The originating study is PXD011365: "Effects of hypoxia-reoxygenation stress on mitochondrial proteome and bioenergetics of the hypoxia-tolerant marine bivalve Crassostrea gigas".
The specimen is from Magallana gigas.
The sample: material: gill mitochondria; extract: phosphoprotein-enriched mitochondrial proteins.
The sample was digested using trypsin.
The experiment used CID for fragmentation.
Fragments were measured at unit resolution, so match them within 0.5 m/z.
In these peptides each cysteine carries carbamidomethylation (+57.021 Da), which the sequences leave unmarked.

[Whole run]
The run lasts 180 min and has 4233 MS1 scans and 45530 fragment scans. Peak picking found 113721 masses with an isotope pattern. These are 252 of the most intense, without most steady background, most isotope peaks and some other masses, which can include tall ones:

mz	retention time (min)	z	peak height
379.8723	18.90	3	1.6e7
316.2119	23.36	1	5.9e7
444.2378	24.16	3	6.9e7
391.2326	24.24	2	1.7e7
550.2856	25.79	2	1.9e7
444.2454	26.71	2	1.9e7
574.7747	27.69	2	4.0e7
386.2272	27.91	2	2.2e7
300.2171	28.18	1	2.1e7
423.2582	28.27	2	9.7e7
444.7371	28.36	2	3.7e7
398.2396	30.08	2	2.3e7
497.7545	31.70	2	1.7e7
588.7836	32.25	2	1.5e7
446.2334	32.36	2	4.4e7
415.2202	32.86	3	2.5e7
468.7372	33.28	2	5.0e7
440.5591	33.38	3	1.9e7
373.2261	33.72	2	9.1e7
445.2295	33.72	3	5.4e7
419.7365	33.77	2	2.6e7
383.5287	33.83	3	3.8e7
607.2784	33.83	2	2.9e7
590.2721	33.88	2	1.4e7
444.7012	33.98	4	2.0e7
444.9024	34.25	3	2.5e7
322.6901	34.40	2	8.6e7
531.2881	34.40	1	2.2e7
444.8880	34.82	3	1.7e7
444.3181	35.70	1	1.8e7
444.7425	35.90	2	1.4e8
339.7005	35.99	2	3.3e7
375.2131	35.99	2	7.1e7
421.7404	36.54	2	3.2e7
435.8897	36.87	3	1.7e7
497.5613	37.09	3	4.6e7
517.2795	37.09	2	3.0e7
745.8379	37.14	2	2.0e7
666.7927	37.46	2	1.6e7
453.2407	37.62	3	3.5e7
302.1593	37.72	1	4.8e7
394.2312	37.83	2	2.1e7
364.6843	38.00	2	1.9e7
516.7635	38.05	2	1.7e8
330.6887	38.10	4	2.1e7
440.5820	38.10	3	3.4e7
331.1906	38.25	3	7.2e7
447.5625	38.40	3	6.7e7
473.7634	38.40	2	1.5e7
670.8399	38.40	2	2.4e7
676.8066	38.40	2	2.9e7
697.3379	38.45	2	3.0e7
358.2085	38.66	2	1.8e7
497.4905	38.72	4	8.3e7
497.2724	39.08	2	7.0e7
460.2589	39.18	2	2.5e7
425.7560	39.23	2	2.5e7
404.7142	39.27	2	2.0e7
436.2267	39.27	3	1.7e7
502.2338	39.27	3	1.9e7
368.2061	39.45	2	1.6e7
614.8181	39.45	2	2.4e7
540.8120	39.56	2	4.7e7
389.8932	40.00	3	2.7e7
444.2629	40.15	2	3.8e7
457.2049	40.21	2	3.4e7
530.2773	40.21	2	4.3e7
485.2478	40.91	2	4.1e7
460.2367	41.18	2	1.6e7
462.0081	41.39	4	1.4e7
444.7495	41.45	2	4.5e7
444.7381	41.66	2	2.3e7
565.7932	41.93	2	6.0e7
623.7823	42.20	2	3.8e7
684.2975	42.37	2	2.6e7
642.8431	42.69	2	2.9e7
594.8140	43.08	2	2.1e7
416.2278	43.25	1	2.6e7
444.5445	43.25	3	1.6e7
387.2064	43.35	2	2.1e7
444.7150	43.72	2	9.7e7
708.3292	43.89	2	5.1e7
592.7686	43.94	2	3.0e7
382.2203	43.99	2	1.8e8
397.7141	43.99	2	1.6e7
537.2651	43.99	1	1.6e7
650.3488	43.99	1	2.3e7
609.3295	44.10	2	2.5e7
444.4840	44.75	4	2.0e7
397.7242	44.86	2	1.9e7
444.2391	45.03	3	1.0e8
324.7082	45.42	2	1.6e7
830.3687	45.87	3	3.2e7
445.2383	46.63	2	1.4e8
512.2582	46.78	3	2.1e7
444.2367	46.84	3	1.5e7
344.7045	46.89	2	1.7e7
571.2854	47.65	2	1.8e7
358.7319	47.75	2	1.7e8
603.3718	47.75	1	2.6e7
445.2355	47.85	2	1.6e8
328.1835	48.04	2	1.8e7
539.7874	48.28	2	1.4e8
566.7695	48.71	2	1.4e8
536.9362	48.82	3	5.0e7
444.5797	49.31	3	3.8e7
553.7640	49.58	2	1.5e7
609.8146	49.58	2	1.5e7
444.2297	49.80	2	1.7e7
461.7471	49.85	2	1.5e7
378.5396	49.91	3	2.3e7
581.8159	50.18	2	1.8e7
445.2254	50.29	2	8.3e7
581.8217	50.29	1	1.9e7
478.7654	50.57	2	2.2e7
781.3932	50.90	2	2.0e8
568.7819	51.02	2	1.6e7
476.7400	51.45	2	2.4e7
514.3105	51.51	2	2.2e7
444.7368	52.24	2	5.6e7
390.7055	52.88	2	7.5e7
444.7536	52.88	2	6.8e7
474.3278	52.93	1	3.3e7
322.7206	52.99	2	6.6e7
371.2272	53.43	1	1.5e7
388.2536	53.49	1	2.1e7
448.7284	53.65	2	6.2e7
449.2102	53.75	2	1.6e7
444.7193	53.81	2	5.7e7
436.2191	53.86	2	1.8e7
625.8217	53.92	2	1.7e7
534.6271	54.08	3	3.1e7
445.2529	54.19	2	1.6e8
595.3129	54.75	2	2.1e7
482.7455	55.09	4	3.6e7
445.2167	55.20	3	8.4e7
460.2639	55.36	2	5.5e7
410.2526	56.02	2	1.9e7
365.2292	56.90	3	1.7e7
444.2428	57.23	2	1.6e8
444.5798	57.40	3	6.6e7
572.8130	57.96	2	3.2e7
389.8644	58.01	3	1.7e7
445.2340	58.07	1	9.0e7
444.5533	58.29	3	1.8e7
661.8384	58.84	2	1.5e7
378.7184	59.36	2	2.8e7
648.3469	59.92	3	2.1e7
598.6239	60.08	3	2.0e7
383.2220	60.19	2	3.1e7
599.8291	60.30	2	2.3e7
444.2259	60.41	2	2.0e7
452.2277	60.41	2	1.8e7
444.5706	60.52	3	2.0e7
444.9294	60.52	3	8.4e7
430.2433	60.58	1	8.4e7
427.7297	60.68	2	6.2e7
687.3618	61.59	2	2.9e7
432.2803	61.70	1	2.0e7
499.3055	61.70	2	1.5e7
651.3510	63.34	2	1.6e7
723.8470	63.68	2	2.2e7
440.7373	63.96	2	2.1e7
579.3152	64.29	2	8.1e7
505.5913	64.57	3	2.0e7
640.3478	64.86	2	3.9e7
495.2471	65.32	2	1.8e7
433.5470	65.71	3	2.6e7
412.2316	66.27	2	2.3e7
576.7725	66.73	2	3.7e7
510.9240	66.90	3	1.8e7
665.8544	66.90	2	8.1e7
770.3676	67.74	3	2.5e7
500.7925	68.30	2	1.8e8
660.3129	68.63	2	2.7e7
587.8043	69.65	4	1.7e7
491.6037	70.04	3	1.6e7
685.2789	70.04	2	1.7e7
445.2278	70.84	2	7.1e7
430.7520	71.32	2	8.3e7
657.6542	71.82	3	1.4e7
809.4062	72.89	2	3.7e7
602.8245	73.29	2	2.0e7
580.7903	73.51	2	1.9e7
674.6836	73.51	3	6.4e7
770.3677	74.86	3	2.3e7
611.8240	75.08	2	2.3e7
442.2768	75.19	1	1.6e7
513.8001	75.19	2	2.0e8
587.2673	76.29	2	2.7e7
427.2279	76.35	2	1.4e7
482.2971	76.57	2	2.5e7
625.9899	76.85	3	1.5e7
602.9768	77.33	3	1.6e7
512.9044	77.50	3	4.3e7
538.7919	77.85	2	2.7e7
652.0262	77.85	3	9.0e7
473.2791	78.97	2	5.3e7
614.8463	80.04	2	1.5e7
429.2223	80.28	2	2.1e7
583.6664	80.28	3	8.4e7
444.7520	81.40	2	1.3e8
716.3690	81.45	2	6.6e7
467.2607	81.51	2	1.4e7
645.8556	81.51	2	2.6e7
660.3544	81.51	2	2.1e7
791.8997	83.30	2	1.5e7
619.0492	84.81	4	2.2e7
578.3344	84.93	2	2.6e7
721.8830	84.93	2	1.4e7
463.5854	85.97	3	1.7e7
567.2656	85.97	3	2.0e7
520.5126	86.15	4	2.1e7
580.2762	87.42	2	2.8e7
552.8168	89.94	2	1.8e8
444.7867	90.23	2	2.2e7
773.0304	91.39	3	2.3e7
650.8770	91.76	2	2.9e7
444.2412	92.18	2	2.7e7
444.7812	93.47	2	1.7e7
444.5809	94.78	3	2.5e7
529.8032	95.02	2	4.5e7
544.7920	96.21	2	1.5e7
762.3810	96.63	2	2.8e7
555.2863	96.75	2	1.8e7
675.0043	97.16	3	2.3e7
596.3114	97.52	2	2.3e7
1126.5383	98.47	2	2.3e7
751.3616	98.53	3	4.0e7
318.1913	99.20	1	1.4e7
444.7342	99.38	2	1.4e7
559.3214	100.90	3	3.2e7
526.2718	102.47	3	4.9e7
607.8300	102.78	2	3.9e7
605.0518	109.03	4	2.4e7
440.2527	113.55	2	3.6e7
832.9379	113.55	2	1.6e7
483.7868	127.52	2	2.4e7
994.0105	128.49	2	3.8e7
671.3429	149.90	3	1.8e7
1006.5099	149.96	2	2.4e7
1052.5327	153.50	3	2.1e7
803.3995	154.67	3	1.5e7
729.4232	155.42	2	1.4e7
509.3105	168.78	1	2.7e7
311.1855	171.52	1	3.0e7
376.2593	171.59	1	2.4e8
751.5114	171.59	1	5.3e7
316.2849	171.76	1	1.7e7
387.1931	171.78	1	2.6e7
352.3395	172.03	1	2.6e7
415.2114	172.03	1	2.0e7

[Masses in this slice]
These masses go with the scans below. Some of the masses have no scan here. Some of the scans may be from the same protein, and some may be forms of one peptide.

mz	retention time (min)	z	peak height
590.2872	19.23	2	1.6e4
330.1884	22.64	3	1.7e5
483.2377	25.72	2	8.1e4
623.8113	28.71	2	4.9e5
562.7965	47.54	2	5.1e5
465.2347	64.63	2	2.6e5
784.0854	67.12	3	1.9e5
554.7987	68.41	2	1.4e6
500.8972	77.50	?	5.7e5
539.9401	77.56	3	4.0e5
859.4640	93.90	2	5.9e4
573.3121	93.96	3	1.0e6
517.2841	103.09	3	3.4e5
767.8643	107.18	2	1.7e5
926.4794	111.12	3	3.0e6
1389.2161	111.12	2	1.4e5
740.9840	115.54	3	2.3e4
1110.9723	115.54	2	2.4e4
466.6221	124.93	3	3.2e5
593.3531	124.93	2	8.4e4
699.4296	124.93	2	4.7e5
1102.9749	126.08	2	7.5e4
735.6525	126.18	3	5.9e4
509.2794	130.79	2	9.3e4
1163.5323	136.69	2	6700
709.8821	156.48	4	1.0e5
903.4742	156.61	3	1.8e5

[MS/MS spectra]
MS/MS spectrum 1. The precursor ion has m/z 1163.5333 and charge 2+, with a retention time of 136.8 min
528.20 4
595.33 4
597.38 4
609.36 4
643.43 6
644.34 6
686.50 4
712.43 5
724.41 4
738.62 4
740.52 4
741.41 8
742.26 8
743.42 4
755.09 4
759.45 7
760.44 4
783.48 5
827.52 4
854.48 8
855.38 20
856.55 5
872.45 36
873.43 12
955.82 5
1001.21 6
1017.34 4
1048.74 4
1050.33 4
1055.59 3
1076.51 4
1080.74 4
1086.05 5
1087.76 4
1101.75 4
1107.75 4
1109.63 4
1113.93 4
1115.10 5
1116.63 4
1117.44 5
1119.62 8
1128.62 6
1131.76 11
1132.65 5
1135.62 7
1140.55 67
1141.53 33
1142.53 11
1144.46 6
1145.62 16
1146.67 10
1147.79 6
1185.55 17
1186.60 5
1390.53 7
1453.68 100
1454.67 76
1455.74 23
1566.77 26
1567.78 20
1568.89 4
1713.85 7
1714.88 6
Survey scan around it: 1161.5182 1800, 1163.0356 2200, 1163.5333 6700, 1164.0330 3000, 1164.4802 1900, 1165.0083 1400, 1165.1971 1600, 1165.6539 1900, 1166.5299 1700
Peptide: ADDNPVFLPTDPPYTWM[Oxidation]MAK at M+1
Posterior probability: 0.55
Other contenders: ADDNPVFLPTDPPYTWMM[Oxidation]AK at M+1 [0.30]
Too few site-determining ions to place the modification firmly.
Source protein: Allene oxide synthase-lipoxygenase protein (A0A8W8LDK4, Magallana gigas)
Assignments (first sequence): 783.48 y6+, 1140.55 y9+, 1453.68 y12+, 1566.77 y13+, 1713.85 y14+, 759.45 b7+, 872.45 b8+, 1185.55 b11+, 595.33 b6-NH3+, 741.41 b7-H2O+, 854.48 b8-H2O+, 855.38 b8-NH3+, 760.44 b7+ 13C, 856.55 b8-NH3+ 13C, 873.43 b8+ 13C, 1141.53 y9+ 13C, 1186.60 b11+ 13C, 1454.67 y12+ 13C, 1567.78 y13+ 13C, 1714.88 y14+ 13C

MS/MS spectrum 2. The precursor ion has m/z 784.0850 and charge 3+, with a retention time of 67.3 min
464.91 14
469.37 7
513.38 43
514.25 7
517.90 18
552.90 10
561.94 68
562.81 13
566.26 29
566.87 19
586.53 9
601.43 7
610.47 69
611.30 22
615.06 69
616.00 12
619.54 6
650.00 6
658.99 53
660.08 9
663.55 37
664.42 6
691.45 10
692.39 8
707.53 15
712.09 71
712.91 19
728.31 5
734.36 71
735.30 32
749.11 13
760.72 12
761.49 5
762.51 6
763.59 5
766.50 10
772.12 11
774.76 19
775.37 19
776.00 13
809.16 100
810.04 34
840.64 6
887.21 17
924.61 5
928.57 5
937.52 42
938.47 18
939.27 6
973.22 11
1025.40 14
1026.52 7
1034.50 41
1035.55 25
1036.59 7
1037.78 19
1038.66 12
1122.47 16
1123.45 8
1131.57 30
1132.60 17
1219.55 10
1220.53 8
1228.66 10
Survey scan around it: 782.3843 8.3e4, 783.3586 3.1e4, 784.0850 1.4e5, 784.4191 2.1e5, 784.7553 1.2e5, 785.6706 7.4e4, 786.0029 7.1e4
Peptide: FEEATRPPPPPPPPPPPSLTTK
Posterior probability: 0.99
Other contenders: none
Source protein: Shootin-1 (A0A8W8ISG6, Magallana gigas)
Assignments: 840.64 y8+, 937.52 y9+, 469.37 y9++, 1034.50 y10+, 517.90 y10++, 1131.57 y11+, 566.26 y11++, 1228.66 y12+, 615.06 y12++, 663.55 y13++, 712.09 y14++, 760.72 y15++, 809.16 y16++, 887.21 y17++, 973.22 y19++, 1037.78 y20++, 734.36 b6+, 464.91 b8++, 1025.40 b9+, 513.38 b9++, 1122.47 b10+, 561.94 b10++, 1219.55 b11+, 610.47 b11++, 658.99 b12++, 707.53 b13++, 601.43 b11-H2O++, 650.00 b12-H2O++, 735.30 b6+ 13C, 938.47 y9+ 13C, 1026.52 b9+ 13C, 1035.55 y10+ 13C, 1123.45 b10+ 13C, 1132.60 y11+ 13C, 1220.53 b11+ 13C

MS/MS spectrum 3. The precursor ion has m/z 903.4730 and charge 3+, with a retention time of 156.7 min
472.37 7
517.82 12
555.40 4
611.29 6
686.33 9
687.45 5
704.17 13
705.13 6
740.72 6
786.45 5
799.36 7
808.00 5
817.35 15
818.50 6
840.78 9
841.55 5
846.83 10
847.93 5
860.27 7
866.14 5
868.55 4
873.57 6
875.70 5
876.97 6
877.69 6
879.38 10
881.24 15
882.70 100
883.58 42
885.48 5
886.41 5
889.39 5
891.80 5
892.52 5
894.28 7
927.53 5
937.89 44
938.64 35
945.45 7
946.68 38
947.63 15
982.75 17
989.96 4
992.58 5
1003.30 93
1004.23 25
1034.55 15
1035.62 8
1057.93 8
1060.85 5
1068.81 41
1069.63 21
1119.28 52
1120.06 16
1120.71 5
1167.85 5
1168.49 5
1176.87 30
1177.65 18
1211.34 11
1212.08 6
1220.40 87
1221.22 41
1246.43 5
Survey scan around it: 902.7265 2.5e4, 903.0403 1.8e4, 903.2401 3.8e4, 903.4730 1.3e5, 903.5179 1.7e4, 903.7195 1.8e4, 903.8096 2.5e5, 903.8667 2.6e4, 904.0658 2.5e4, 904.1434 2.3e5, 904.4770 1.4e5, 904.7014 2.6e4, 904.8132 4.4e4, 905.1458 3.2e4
Peptide: LGVSDTMLQPFLEGWPLHQVIEAK
Posterior probability: 0.90
Other contenders: none
Source protein: Allene oxide synthase-lipoxygenase protein (A0A8W8LDK4, Magallana gigas)
Assignments: 1034.55 y9+, 517.82 y9++, 882.70 y15++, 946.68 y16++, 1003.30 y17++, 1068.81 y18++, 1119.28 y19++, 1176.87 y20++, 846.83 y22+++, 472.37 b5+, 817.35 b8+, 945.45 b9+, 1211.34 y21-H2O++, 686.33 b7-H2O+, 799.36 b8-H2O+, 704.17 b7+ or y12++, 1220.40 y21++ or y10+, 818.50 b8+ 13C, 1035.62 y9+ 13C

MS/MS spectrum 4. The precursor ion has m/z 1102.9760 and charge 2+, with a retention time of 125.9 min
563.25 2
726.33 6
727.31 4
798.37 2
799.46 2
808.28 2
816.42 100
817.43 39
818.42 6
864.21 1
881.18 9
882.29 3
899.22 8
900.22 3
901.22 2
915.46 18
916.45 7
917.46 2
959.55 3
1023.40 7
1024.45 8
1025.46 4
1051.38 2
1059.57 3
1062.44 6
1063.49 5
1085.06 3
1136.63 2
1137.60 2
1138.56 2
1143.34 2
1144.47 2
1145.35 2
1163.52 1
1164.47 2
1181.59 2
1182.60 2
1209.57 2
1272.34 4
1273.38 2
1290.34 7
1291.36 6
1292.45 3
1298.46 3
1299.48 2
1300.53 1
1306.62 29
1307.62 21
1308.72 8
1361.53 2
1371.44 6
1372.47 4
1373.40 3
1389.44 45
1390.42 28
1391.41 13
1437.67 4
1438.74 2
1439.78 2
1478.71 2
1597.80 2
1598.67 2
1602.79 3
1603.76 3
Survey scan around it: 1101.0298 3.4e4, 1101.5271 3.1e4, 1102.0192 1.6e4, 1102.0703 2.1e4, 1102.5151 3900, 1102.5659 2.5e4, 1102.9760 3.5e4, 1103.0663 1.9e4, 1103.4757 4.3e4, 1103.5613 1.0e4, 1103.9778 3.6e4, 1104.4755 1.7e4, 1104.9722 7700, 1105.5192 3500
Peptide: TGECCCMPFFVPGGTVVMR
Posterior probability: 0.90
Other contenders: none
Source protein: Kinesin-like protein (CGI_10025300, K1QVV2, Magallana gigas)
Assignments: 816.42 y8+, 915.46 y9+, 1062.44 y10+, 1306.62 y12+, 1437.67 y13+, 959.55 y16++, 899.22 b7+, 1143.34 b9+, 1290.34 b10+, 1389.44 b11+, 881.18 b7-H2O+, 1272.34 b10-H2O+, 1371.44 b11-H2O+, 1361.53 a11+, 817.43 y8+ 13C, 882.29 b7-H2O+ 13C, 900.22 b7+ 13C, 916.45 y9+ 13C, 1063.49 y10+ 13C, 1144.47 b9+ 13C, 1273.38 b10-H2O+ 13C, 1291.36 b10+ 13C, 1307.62 y12+ 13C, 1390.42 b11+ 13C, 1438.74 y13+ 13C

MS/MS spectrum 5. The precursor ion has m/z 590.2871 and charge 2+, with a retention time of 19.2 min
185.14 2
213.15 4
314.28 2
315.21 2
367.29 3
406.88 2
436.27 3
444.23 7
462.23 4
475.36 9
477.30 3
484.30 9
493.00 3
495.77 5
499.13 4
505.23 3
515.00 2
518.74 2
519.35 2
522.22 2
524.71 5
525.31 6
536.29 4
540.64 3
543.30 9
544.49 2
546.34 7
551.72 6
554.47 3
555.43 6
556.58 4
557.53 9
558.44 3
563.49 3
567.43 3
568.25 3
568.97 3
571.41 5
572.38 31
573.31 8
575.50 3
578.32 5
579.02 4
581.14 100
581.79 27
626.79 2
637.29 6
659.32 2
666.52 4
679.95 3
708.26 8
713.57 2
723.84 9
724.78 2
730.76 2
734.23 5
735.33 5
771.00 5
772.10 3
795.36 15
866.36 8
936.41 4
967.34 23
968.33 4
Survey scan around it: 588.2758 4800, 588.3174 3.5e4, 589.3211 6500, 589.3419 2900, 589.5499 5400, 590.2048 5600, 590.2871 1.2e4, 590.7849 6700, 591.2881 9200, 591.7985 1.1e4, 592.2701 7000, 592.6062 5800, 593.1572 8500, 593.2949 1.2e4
Peptide: VLTASADNTCK
Posterior probability: 0.99
Other contenders: none
Source protein: Serine-threonine kinase receptor-associated protein (CGI_10025943, K1QY58, Magallana gigas)
Assignments: 522.22 y4+, 637.29 y5+, 708.26 y6+, 795.36 y7+, 866.36 y8+, 967.34 y9+, 484.30 y9++, 213.15 b2+, 314.28 b3+, 543.30 b6+, 505.23 y4-NH3+, 475.36 y9-H2O++, 367.29 b4-H2O+, 525.31 b6-H2O+, 185.14 a2+, 444.23 a5+, 581.14 precursor-H2O++, 544.49 b6+ 13C, 968.33 y9+ 13C

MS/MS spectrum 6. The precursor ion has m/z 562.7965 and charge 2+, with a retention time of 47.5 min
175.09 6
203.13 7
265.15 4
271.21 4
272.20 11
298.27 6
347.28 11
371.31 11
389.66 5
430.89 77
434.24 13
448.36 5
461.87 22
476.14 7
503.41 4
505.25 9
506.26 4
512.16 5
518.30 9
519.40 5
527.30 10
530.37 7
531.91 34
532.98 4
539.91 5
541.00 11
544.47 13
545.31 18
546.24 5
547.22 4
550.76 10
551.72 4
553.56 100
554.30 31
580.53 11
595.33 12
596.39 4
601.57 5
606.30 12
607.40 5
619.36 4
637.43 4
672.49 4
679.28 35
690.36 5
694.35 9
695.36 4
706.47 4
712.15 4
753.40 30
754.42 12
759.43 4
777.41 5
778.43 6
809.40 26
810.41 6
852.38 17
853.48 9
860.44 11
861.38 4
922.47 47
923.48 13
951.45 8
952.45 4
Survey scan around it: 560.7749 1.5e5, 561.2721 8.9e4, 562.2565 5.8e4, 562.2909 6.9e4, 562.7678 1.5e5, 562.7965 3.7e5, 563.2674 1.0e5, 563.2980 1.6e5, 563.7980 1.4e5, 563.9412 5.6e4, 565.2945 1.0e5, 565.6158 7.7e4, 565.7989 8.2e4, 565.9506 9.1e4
Peptide: TTLDVM[Oxidation]TVTK
Posterior probability: 0.95
Other contenders: none
Source protein: Allene oxide synthase-lipoxygenase protein (A0A8W8LDK4, Magallana gigas)
Assignments: 347.28 y3+, 448.36 y4+, 595.33 y5+, 694.35 y6+, 809.40 y7+, 922.47 y8+, 461.87 y8++, 203.13 b2+, 530.37 b5+, 778.43 b7+, 175.09 a2+, 553.56 precursor-H2O++, 596.39 y5+ 13C, 695.36 y6+ 13C, 810.41 y7+ 13C, 923.48 y8+ 13C

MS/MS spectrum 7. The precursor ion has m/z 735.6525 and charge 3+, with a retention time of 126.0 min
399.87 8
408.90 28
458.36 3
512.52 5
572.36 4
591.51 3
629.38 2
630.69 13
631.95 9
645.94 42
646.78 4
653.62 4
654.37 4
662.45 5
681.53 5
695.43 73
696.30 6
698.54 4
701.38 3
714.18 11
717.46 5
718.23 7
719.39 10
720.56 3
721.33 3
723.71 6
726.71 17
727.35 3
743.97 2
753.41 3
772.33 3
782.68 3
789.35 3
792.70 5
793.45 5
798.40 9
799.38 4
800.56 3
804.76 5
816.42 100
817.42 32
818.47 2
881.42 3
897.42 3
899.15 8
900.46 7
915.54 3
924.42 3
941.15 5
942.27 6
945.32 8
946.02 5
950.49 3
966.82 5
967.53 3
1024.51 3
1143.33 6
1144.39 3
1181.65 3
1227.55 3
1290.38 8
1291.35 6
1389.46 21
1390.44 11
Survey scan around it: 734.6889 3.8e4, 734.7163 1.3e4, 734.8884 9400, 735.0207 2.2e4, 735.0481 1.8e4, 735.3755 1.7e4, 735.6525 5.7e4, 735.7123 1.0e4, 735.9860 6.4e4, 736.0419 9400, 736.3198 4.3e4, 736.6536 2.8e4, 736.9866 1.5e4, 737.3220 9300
Same neutral mass as scan 4, at another charge and at about the same time. Recurring here: scan 4's b7+, b9+, b10+, b11+, y8+ and y9+.
Peptide: TGECCCMPFFVPGGTVVMR
Posterior probability: 0.90
Other contenders: none
Source protein: Kinesin-like protein (CGI_10025300, K1QVV2, Magallana gigas)
Assignments: 662.45 y6+, 719.39 y7+, 816.42 y8+, 408.90 y8++, 915.54 y9+, 458.36 y9++, 899.15 b7+, 1143.33 b9+, 1290.38 b10+, 645.94 b10++, 1389.46 b11+, 695.43 b11++, 772.33 b13++, 701.38 y7-H2O+, 798.40 y8-H2O+, 897.42 y9-H2O+, 720.56 y7+ 13C, 817.42 y8+ 13C, 1144.39 b9+ 13C, 1291.35 b10+ 13C, 1390.44 b11+ 13C

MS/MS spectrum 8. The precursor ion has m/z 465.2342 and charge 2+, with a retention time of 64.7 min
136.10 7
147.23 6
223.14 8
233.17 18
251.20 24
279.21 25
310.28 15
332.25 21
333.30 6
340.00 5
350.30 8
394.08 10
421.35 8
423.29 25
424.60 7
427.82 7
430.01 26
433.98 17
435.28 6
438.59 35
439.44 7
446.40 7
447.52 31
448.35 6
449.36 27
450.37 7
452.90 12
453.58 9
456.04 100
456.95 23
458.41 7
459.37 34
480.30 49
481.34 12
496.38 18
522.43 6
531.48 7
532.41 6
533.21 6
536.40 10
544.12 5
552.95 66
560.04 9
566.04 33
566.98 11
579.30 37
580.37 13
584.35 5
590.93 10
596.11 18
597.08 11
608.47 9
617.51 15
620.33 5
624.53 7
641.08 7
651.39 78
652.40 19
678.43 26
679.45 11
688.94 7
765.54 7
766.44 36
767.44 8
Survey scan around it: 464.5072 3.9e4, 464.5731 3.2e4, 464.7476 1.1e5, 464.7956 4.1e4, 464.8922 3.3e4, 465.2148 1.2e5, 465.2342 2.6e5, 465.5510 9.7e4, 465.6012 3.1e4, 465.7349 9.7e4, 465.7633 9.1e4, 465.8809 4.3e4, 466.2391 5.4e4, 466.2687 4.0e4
Peptide: YDDLLYK
Posterior probability: 0.99
Other contenders: none
Source protein: Shootin-1 (A0A8W8ISG6, Magallana gigas)
Assignments: 147.23 y1+, 310.28 y2+, 423.29 y3+, 536.40 y4+, 651.39 y5+, 766.44 y6+, 279.21 b2+, 394.08 b3+, 620.33 b5+, 251.20 a2+, 456.04 precursor-H2O++, 652.40 y5+ 13C, 767.44 y6+ 13C

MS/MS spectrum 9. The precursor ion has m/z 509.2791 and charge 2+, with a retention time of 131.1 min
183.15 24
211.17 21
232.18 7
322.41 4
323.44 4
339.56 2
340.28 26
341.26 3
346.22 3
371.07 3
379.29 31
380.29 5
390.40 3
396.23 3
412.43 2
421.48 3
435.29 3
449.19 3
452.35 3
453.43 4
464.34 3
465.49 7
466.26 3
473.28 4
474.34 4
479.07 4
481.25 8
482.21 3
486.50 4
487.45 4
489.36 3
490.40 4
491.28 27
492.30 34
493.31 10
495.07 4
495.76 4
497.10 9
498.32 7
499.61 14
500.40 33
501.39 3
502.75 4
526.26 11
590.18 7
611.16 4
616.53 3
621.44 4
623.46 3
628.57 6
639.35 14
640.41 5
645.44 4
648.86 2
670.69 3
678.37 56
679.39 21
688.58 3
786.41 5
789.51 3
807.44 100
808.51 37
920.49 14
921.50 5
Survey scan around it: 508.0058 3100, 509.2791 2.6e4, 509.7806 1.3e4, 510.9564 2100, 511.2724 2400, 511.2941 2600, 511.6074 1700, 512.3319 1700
Peptide: PLEWLFGR
Posterior probability: 0.99
Other contenders: none
Source protein: Charged multivesicular body protein 2a (A0A8W8JE92, Magallana gigas)
Assignments: 232.18 y2+, 379.29 y3+, 492.30 y4+, 678.37 y5+, 807.44 y6+, 920.49 y7+, 211.17 b2+, 340.28 b3+, 526.26 b4+, 639.35 b5+, 786.41 b6+, 474.34 y4-H2O+, 789.51 y6-H2O+, 621.44 b5-H2O+, 183.15 a2+, 500.40 precursor-H2O++, 380.29 y3+ 13C, 493.31 y4+ 13C, 640.41 b5+ 13C, 679.39 y5+ 13C, 808.51 y6+ 13C, 921.50 y7+ 13C

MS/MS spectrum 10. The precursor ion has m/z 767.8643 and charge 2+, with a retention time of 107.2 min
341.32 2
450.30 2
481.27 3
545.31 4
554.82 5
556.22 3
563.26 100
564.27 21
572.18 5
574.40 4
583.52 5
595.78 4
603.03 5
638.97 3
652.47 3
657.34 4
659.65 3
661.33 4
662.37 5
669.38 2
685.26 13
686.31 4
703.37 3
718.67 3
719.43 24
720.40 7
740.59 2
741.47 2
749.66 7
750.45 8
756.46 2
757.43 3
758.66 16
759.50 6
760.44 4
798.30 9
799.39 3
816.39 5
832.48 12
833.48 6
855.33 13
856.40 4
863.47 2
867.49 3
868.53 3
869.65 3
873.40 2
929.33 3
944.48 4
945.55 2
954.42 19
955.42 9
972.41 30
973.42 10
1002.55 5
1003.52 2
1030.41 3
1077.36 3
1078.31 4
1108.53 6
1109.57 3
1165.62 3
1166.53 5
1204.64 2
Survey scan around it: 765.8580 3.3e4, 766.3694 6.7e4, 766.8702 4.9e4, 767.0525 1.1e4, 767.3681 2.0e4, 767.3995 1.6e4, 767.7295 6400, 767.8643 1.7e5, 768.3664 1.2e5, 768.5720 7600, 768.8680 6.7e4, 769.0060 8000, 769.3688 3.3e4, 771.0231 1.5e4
Peptide: EEGGCGLLGVPFDGK
Posterior probability: 0.99
Other contenders: none
Source protein: Allene oxide synthase-lipoxygenase protein (A0A8W8LDK4, Magallana gigas)
Assignments: 563.26 y5+, 662.37 y6+, 719.43 y7+, 832.48 y8+, 1002.55 y10+, 816.39 b8+, 873.40 b9+, 972.41 b10+, 545.31 y5-H2O+, 572.18 b6-H2O+, 685.26 b7-H2O+, 798.30 b8-H2O+, 855.33 b9-H2O+, 954.42 b10-H2O+, 944.48 a10+, 758.66 precursor-H2O++, 564.27 y5+ 13C, 686.31 b7-H2O+ 13C, 720.40 y7+ 13C, 799.39 b8-H2O+ 13C, 833.48 y8+ 13C, 856.40 b9-H2O+ 13C, 955.42 b10-H2O+ 13C, 973.42 b10+ 13C, 1003.52 y10+ 13C

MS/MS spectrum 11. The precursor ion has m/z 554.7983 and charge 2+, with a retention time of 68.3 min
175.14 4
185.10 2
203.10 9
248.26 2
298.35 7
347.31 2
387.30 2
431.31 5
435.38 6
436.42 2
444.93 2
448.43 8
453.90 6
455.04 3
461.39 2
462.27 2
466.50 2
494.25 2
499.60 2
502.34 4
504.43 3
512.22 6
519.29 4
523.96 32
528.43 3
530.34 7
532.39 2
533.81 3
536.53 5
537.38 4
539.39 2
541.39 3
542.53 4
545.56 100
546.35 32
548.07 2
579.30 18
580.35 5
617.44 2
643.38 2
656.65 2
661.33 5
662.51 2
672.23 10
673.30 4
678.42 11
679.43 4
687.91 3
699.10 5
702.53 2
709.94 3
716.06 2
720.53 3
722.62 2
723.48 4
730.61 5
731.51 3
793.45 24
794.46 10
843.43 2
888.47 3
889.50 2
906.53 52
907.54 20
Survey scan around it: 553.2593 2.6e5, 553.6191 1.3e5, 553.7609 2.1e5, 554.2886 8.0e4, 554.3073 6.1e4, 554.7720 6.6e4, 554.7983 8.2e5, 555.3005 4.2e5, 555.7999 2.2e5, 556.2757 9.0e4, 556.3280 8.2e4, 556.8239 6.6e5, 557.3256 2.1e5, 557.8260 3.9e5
Relative to scan 6, the neutral mass is about 16.00 Da lighter. Recurring here: scan 6's b2+, b5+, y3+ and y4+. Shifted by that mass: that scan's y5+ to 579.30, y6+ to 678.42, y7+ to 793.45, y8+ to 906.53.
Peptide: TTLDVMTVTK
Posterior probability: 0.99
Other contenders: none
Source protein: Allene oxide synthase-lipoxygenase protein (A0A8W8LDK4, Magallana gigas)
Assignments: 248.26 y2+, 347.31 y3+, 448.43 y4+, 579.30 y5+, 678.42 y6+, 793.45 y7+, 906.53 y8+, 203.10 b2+, 530.34 b5+, 661.33 b6+, 888.47 y8-H2O+, 185.10 b2-H2O+, 298.35 b3-H2O+, 512.22 b5-H2O+, 643.38 b6-H2O+, 843.43 b8-H2O+, 175.14 a2+, 502.34 a5+, 545.56 precursor-H2O++, 580.35 y5+ 13C, 662.51 b6+ 13C, 679.43 y6+ 13C, 794.46 y7+ 13C, 907.54 y8+ 13C

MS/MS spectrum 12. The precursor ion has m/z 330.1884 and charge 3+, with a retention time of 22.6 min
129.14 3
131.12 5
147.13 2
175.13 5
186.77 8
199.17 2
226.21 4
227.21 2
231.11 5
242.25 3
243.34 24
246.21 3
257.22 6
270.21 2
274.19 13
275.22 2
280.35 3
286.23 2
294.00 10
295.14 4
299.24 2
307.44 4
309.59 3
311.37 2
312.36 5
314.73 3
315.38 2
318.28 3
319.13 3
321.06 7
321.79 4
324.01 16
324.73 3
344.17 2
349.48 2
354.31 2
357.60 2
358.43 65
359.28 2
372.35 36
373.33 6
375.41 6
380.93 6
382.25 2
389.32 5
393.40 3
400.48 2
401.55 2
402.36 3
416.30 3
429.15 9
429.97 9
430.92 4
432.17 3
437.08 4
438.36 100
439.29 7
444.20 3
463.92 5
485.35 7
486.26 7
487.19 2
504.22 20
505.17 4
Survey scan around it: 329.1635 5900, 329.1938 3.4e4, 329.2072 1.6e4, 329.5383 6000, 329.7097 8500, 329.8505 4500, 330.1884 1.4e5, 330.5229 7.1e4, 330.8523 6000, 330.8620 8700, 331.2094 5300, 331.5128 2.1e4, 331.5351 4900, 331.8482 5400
Peptide: LCTEIPKK
Posterior probability: 0.99
Other contenders: none
Source protein: Allene oxide synthase-lipoxygenase protein (A0A8W8LDK4, Magallana gigas)
Assignments: 372.35 y3+, 186.77 y3++, 485.35 y4+, 243.34 y4++, 358.43 y6++, 438.36 y7++, 274.19 b2+, 504.22 b4+, 373.33 y3+ 13C, 505.17 b4+ 13C

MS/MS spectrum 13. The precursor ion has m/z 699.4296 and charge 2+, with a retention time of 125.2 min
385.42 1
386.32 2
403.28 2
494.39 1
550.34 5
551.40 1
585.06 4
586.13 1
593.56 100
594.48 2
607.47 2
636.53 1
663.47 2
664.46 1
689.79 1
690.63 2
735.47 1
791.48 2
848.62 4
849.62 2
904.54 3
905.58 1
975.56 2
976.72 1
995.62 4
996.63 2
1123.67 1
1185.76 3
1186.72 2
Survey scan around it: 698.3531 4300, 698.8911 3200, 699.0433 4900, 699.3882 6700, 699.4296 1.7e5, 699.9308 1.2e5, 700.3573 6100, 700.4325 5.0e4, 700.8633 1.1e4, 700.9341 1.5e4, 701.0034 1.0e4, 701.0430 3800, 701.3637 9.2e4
Peptide: LVPIAIQLFQQK
Posterior probability: 0.99
Other contenders: none
Source protein: Allene oxide synthase-lipoxygenase protein (A0A8W8LDK4, Magallana gigas)
Assignments: 403.28 y3+, 550.34 y4+, 663.47 y5+, 791.48 y6+, 904.54 y7+, 975.56 y8+, 1185.76 y10+, 593.56 y10++, 494.39 b5+, 607.47 b6+, 735.47 b7+, 848.62 b8+, 995.62 b9+, 690.63 precursor-H2O++, 551.40 y4+ 13C, 664.46 y5+ 13C, 849.62 b8+ 13C, 905.58 y7+ 13C, 976.72 y8+ 13C, 996.63 b9+ 13C, 1186.72 y10+ 13C

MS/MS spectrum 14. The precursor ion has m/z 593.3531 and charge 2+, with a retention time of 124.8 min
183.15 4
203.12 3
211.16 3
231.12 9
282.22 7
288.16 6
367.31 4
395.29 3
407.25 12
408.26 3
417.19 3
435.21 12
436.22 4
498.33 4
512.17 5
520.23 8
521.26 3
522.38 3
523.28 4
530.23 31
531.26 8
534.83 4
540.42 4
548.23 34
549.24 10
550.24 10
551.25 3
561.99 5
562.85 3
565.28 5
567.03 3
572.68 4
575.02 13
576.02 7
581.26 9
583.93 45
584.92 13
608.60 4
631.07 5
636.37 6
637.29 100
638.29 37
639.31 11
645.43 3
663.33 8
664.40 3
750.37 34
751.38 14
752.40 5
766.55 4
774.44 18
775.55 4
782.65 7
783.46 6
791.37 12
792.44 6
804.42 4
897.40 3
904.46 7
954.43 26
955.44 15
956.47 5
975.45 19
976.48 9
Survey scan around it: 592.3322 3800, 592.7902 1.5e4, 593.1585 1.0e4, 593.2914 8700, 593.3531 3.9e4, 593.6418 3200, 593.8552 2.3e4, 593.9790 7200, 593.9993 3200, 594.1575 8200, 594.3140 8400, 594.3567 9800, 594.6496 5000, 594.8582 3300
Compared with scan 13, the neutral mass is about 212.15 Da lighter. The two peak together, so the shorter may have broken off the longer in the ion source. Shared peaks include scan 13's y4+, y5+, y6+, y7+ and y8+. Shifted by that mass: scan 13's b5+ to 282.22 (b3+ here), b6+ to 395.29 (b4+ here), b7+ to 523.28 (b5+ here), b8+ to 636.37 (b6+ here).
Peptide: PIAIQLFQQK
Posterior probability: 0.99
Other contenders: none
Source protein: Allene oxide synthase-lipoxygenase protein (A0A8W8LDK4, Magallana gigas)
Assignments: 550.24 y4+, 663.33 y5+, 791.37 y6+, 904.46 y7+, 975.45 y8+, 211.16 b2+, 282.22 b3+, 395.29 b4+, 523.28 b5+, 636.37 b6+, 774.44 y6-NH3+, 183.15 a2+, 367.31 a4+, 583.93 precursor-H2O++, 551.25 y4+ 13C, 664.40 y5+ 13C, 775.55 y6-NH3+ 13C, 792.44 y6+ 13C, 976.48 y8+ 13C

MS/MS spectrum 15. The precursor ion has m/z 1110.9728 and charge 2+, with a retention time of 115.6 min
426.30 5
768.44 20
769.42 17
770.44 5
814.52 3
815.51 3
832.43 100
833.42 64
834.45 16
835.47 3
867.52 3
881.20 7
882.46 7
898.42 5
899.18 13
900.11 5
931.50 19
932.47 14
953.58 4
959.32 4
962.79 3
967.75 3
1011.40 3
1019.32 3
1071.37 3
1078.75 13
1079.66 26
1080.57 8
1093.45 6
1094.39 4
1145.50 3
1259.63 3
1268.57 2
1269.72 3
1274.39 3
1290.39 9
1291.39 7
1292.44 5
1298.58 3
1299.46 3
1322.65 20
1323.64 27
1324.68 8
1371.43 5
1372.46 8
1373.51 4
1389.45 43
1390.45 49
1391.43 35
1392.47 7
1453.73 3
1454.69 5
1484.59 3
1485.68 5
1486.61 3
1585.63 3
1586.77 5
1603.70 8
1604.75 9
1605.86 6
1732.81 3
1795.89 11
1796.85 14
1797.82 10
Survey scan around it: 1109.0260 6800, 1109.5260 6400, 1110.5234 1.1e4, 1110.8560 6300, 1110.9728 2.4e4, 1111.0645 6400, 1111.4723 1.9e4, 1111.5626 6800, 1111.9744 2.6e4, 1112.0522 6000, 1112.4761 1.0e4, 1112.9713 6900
Against scan 4, this peptide measures about 15.99 Da heavier. Recurring here: scan 4's b7+, b10+ and b11+. Moved by the same mass: scan 4's y8+ to 832.43, y9+ to 931.50, y12+ to 1322.65, y13+ to 1453.73.
Peptide: TGECCCMPFFVPGGTVVM[Oxidation]R
Posterior probability: 0.90
Other contenders: none
Source protein: Kinesin-like protein (CGI_10025300, K1QVV2, Magallana gigas)
Assignments: 832.43 y8+, 931.50 y9+, 1322.65 y12+, 1453.73 y13+, 899.18 b7+, 1290.39 b10+, 1389.45 b11+, 881.20 b7-H2O+, 1371.43 b11-H2O+, 1372.46 b11-NH3+, 833.42 y8+ 13C, 900.11 b7+ 13C, 932.47 y9+ 13C, 1291.39 b10+ 13C, 1373.51 b11-NH3+ 13C

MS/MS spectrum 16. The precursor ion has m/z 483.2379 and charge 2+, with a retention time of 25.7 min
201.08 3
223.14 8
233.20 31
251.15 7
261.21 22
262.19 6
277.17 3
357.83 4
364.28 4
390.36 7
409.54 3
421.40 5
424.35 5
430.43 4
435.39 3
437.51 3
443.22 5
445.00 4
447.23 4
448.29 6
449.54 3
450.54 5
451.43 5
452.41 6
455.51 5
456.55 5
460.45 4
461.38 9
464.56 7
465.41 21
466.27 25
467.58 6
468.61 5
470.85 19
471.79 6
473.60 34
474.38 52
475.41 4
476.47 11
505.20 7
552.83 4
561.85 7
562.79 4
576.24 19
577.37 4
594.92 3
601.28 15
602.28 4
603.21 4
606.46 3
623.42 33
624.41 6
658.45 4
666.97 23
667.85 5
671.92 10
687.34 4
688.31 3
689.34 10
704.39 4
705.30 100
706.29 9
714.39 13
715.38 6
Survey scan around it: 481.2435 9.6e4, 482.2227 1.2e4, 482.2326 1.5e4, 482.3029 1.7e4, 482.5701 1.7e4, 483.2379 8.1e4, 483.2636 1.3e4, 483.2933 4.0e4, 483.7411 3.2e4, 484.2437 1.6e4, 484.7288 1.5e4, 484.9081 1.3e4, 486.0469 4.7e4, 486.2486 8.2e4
Peptide: FIEANESR
Posterior probability: 0.98
Other contenders: none
Source protein: LEM domain-containing protein (A0A8W8M5E9, Magallana gigas)
Assignments: 262.19 y2+, 505.20 y4+, 576.24 y5+, 705.30 y6+, 261.21 b2+, 461.38 b4+, 704.39 b6+, 443.22 b4-H2O+, 233.20 a2+, 474.38 precursor-H2O++, 577.37 y5+ 13C, 706.29 y6+ 13C

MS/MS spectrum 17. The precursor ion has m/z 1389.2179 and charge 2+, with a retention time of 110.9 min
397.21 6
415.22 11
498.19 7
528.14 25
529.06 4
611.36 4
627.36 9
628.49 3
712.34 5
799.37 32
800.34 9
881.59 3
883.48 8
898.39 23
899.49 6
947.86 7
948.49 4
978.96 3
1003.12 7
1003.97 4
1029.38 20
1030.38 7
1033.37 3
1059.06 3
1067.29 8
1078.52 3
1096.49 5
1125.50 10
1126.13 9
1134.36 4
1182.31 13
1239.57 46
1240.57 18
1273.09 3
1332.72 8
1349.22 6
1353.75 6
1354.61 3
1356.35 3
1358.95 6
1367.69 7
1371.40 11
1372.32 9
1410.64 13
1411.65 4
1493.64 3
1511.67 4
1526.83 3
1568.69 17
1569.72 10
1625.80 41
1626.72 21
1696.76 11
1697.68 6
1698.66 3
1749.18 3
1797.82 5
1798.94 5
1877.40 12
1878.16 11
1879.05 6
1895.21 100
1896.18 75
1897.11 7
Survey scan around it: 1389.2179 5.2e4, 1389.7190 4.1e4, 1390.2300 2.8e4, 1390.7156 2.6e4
Peptide: [Acetyl]-ATTVIVQQPTAGGTGNPLMVSTIEGHR
Posterior probability: 0.99
Other contenders: none
Source protein: Kinesin-like protein (CGI_10025300, K1QVV2, Magallana gigas)
Assignments: 498.19 y4+, 611.36 y5+, 712.34 y6+, 799.37 y7+, 898.39 y8+, 1029.38 y9+, 1239.57 y11+, 1353.75 y12+, 1410.64 y13+, 1511.67 y14+, 1568.69 y15+, 1625.80 y16+, 1696.76 y17+, 1797.82 y18+, 947.86 y19++, 1182.31 y23++, 1332.72 y26++, 415.22 b4+, 528.14 b5+, 627.36 b6+, 883.48 b8+, 1367.69 b14+, 1493.64 y14-H2O+, 1273.09 y25-H2O++, 397.21 b4-H2O+, 1125.50 y10-NH3+ or y22++, 529.06 b5+ 13C, 628.49 b6+ 13C, 800.34 y7+ 13C, 1030.38 y9+ 13C, 1240.57 y11+ 13C, 1354.61 y12+ 13C, 1411.65 y13+ 13C, 1569.72 y15+ 13C, 1626.72 y16+ 13C, 1697.68 y17+ 13C, 1798.94 y18+ 13C

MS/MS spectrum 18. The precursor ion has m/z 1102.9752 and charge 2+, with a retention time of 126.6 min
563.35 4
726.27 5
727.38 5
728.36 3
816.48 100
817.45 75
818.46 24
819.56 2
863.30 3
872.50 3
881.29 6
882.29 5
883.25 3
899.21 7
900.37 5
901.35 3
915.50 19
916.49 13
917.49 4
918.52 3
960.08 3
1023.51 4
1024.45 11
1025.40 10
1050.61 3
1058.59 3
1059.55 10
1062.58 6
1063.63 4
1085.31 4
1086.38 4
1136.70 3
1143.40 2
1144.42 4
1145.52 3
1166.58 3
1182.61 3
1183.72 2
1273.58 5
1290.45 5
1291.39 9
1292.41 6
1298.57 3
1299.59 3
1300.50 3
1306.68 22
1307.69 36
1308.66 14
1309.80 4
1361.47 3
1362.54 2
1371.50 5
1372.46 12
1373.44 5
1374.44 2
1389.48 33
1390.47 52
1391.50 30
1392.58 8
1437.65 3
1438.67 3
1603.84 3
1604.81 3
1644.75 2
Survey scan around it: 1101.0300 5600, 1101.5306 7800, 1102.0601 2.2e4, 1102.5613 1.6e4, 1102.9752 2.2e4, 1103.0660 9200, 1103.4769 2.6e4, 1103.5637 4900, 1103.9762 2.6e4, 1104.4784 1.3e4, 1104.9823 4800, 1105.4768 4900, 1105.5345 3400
The same neutral mass as scan 7, at another charge. Recurring here: scan 7's b7+, b9+, b10+, b11+, y8+ and y9+.
Peptide: TGECCCMPFFVPGGTVVMR
Posterior probability: 0.90
Other contenders: none
Source protein: Kinesin-like protein (CGI_10025300, K1QVV2, Magallana gigas)
Assignments: 816.48 y8+, 915.50 y9+, 1062.58 y10+, 1306.68 y12+, 1437.65 y13+, 899.21 b7+, 1143.40 b9+, 1290.45 b10+, 1389.48 b11+, 881.29 b7-H2O+, 1371.50 b11-H2O+, 1372.46 b11-NH3+, 1361.47 a11+, 900.37 b7+ 13C, 916.49 y9+ 13C, 1063.63 y10+ 13C, 1373.44 b11-NH3+ 13C, 1438.67 y13+ 13C

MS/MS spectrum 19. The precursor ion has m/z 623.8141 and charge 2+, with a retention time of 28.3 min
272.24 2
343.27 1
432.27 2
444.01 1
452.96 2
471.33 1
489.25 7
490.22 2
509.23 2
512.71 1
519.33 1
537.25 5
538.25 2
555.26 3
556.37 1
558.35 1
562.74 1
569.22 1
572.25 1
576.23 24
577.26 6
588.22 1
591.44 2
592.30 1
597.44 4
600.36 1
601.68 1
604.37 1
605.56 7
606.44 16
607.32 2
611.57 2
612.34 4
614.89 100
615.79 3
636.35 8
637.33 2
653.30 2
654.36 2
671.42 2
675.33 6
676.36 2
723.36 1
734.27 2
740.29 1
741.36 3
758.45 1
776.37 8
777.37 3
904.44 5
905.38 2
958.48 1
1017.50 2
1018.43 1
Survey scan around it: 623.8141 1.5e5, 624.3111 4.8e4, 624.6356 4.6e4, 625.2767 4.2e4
Peptide: QTIQTVSGCPR
Posterior probability: 0.99
Other contenders: none
Source protein: Kinesin-like protein (CGI_10025300, K1QVV2, Magallana gigas)
Assignments: 272.24 y2+, 432.27 y3+, 489.25 y4+, 576.23 y5+, 675.33 y6+, 776.37 y7+, 904.44 y8+, 452.96 y8++, 555.26 b5-NH3+, 653.30 b6-H2O+, 741.36 b7-NH3+, 614.89 precursor-H2O++, 490.22 y4+ 13C, 556.37 b5-NH3+ 13C, 577.26 y5+ 13C, 676.36 y6+ 13C, 777.37 y7+ 13C, 905.38 y8+ 13C

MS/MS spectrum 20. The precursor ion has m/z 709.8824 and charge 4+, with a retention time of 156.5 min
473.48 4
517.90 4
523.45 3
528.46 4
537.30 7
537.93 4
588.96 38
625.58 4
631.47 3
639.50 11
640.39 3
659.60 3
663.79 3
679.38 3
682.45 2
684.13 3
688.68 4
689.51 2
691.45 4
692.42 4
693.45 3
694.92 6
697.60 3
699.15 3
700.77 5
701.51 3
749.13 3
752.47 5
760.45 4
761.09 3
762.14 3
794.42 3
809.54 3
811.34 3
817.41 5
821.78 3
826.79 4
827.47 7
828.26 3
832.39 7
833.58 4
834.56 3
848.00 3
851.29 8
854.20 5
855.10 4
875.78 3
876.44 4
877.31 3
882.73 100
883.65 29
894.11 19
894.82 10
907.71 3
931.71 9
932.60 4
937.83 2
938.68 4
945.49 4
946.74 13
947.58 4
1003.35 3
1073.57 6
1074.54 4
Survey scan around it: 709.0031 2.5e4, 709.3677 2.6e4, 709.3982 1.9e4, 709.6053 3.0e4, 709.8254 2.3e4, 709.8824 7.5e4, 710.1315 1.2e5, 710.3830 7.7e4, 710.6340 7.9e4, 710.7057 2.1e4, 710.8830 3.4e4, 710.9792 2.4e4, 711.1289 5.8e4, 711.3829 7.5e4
Relative to scan 3, this peptide measures about 128.10 Da heavier. The peaks in common include that scan's y15++ and y16++. Shifted by that mass: scan 3's b8+ to 945.49 (b9+ here), b9+ to 1073.57 (b10+ here).
Peptide: KLGVSDTMLQPFLEGWPLHQVIEAK
Posterior probability: 0.90
Other contenders: none
Source protein: Allene oxide synthase-lipoxygenase protein (A0A8W8LDK4, Magallana gigas)
Assignments: 639.50 y11++, 882.73 y15++, 588.96 y15+++, 946.74 y16++, 701.51 b7+, 832.39 b8+, 945.49 b9+, 1073.57 b10+, 833.58 b8+ 13C, 1074.54 b10+ 13C

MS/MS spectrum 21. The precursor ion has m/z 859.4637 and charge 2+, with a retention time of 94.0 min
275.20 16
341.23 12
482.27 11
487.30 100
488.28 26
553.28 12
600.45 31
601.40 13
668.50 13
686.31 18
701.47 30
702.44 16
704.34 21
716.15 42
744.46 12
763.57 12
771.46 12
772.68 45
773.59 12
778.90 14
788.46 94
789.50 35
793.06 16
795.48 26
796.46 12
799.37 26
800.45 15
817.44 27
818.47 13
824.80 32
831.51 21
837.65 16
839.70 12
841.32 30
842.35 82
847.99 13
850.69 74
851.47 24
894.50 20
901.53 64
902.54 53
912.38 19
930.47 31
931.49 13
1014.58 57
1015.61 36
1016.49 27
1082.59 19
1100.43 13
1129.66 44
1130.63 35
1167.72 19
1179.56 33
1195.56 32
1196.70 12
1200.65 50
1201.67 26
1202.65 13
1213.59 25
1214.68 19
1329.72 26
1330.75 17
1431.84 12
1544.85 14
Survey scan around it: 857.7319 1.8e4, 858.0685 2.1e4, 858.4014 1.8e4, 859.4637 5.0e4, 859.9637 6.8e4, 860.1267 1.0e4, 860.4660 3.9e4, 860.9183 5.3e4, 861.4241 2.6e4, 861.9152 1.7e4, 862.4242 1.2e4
Peptide: SSLTEADILSTLPDKK
Posterior probability: 0.99
Other contenders: none
Source protein: Allene oxide synthase-lipoxygenase protein (A0A8W8LDK4, Magallana gigas)
Assignments: 275.20 y2+, 487.30 y4+, 600.45 y5+, 701.47 y6+, 788.46 y7+, 901.53 y8+, 1014.58 y9+, 1129.66 y10+, 1200.65 y11+, 1329.72 y12+, 716.15 y13++, 772.68 y14++, 704.34 b7+, 817.44 b8+, 930.47 b9+, 771.46 y7-NH3+, 763.57 y14-H2O++, 686.31 b7-H2O+, 799.37 b8-H2O+, 912.38 b9-H2O+, 1213.59 b12-H2O+, 850.69 precursor-H2O++, 488.28 y4+ 13C, 601.40 y5+ 13C, 702.44 y6+ 13C, 789.50 y7+ 13C, 800.45 b8-H2O+ 13C, 818.47 b8+ 13C, 931.49 b9+ 13C, 1015.61 y9+ 13C, 1130.63 y10+ 13C, 1201.67 y11+ 13C, 1214.68 b12-H2O+ 13C, 1330.75 y12+ 13C

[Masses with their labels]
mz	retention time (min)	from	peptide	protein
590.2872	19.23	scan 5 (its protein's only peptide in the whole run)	VLTASADNTCK	Serine-threonine kinase receptor-associated protein (K1QY58) (rests on one peptide)
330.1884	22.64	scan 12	LCTEIPKK	Allene oxide synthase-lipoxygenase protein (A0A8W8LDK4)
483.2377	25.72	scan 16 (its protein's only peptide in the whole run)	FIEANESR	LEM domain-containing protein (A0A8W8M5E9) (rests on one peptide)
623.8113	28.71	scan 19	QTIQTVSGCPR	Kinesin-like protein (K1QVV2)
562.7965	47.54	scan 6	TTLDVM[Oxidation]TVTK	Allene oxide synthase-lipoxygenase protein (A0A8W8LDK4)
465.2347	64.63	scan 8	YDDLLYK	Shootin-1 (A0A8W8ISG6)
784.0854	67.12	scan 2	FEEATRPPPPPPPPPPPSLTTK	Shootin-1 (A0A8W8ISG6)
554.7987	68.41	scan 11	TTLDVMTVTK	Allene oxide synthase-lipoxygenase protein (A0A8W8LDK4)
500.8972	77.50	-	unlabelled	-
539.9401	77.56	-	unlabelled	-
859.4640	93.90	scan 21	SSLTEADILSTLPDKK	Allene oxide synthase-lipoxygenase protein (A0A8W8LDK4)
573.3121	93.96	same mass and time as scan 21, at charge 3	SSLTEADILSTLPDKK	Allene oxide synthase-lipoxygenase protein (A0A8W8LDK4)
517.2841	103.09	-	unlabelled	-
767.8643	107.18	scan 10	EEGGCGLLGVPFDGK	Allene oxide synthase-lipoxygenase protein (A0A8W8LDK4)
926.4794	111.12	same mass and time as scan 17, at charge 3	[Acetyl]-ATTVIVQQPTAGGTGNPLMVSTIEGHR	Kinesin-like protein (K1QVV2)
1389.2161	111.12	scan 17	[Acetyl]-ATTVIVQQPTAGGTGNPLMVSTIEGHR	Kinesin-like protein (K1QVV2)
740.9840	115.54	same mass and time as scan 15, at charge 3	TGECCCMPFFVPGGTVVM[Oxidation]R	Kinesin-like protein (K1QVV2)
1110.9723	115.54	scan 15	TGECCCMPFFVPGGTVVM[Oxidation]R	Kinesin-like protein (K1QVV2)
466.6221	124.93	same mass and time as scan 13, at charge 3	LVPIAIQLFQQK	Allene oxide synthase-lipoxygenase protein (A0A8W8LDK4)
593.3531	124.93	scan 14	PIAIQLFQQK	Allene oxide synthase-lipoxygenase protein (A0A8W8LDK4)
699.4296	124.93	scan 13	LVPIAIQLFQQK	Allene oxide synthase-lipoxygenase protein (A0A8W8LDK4)
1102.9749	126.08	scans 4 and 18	TGECCCMPFFVPGGTVVMR	Kinesin-like protein (K1QVV2)
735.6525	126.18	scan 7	TGECCCMPFFVPGGTVVMR	Kinesin-like protein (K1QVV2)
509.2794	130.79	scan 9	PLEWLFGR	Charged multivesicular body protein 2a (A0A8W8JE92)
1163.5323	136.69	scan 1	ADDNPVFLPTDPPYTWM[Oxidation]MAK at M+1 (site uncertain)	Allene oxide synthase-lipoxygenase protein (A0A8W8LDK4)
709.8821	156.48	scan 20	KLGVSDTMLQPFLEGWPLHQVIEAK	Allene oxide synthase-lipoxygenase protein (A0A8W8LDK4)
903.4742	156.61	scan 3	LGVSDTMLQPFLEGWPLHQVIEAK	Allene oxide synthase-lipoxygenase protein (A0A8W8LDK4)

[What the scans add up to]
- Scans 1, 3, 6, 10, 11, 12, 13, 14, 20 and 21: 9 peptides of Allene oxide synthase-lipoxygenase protein (A0A8W8LDK4, Magallana gigas). These scans cover residues 247-278, 315-346, 515-529 and 581-606 of its 672 residues.
- Scans 2 and 8: 2 peptides of Shootin-1 (A0A8W8ISG6, Magallana gigas). These scans cover residues 28-34 and 343-364 of its 563 residues.
- Scans 4, 7, 15, 17, 18 and 19: 3 peptides of Kinesin-like protein (CGI_10025300, K1QVV2, Magallana gigas). These scans cover residues 2-28, 62-80 and 103-113 of its 534 residues.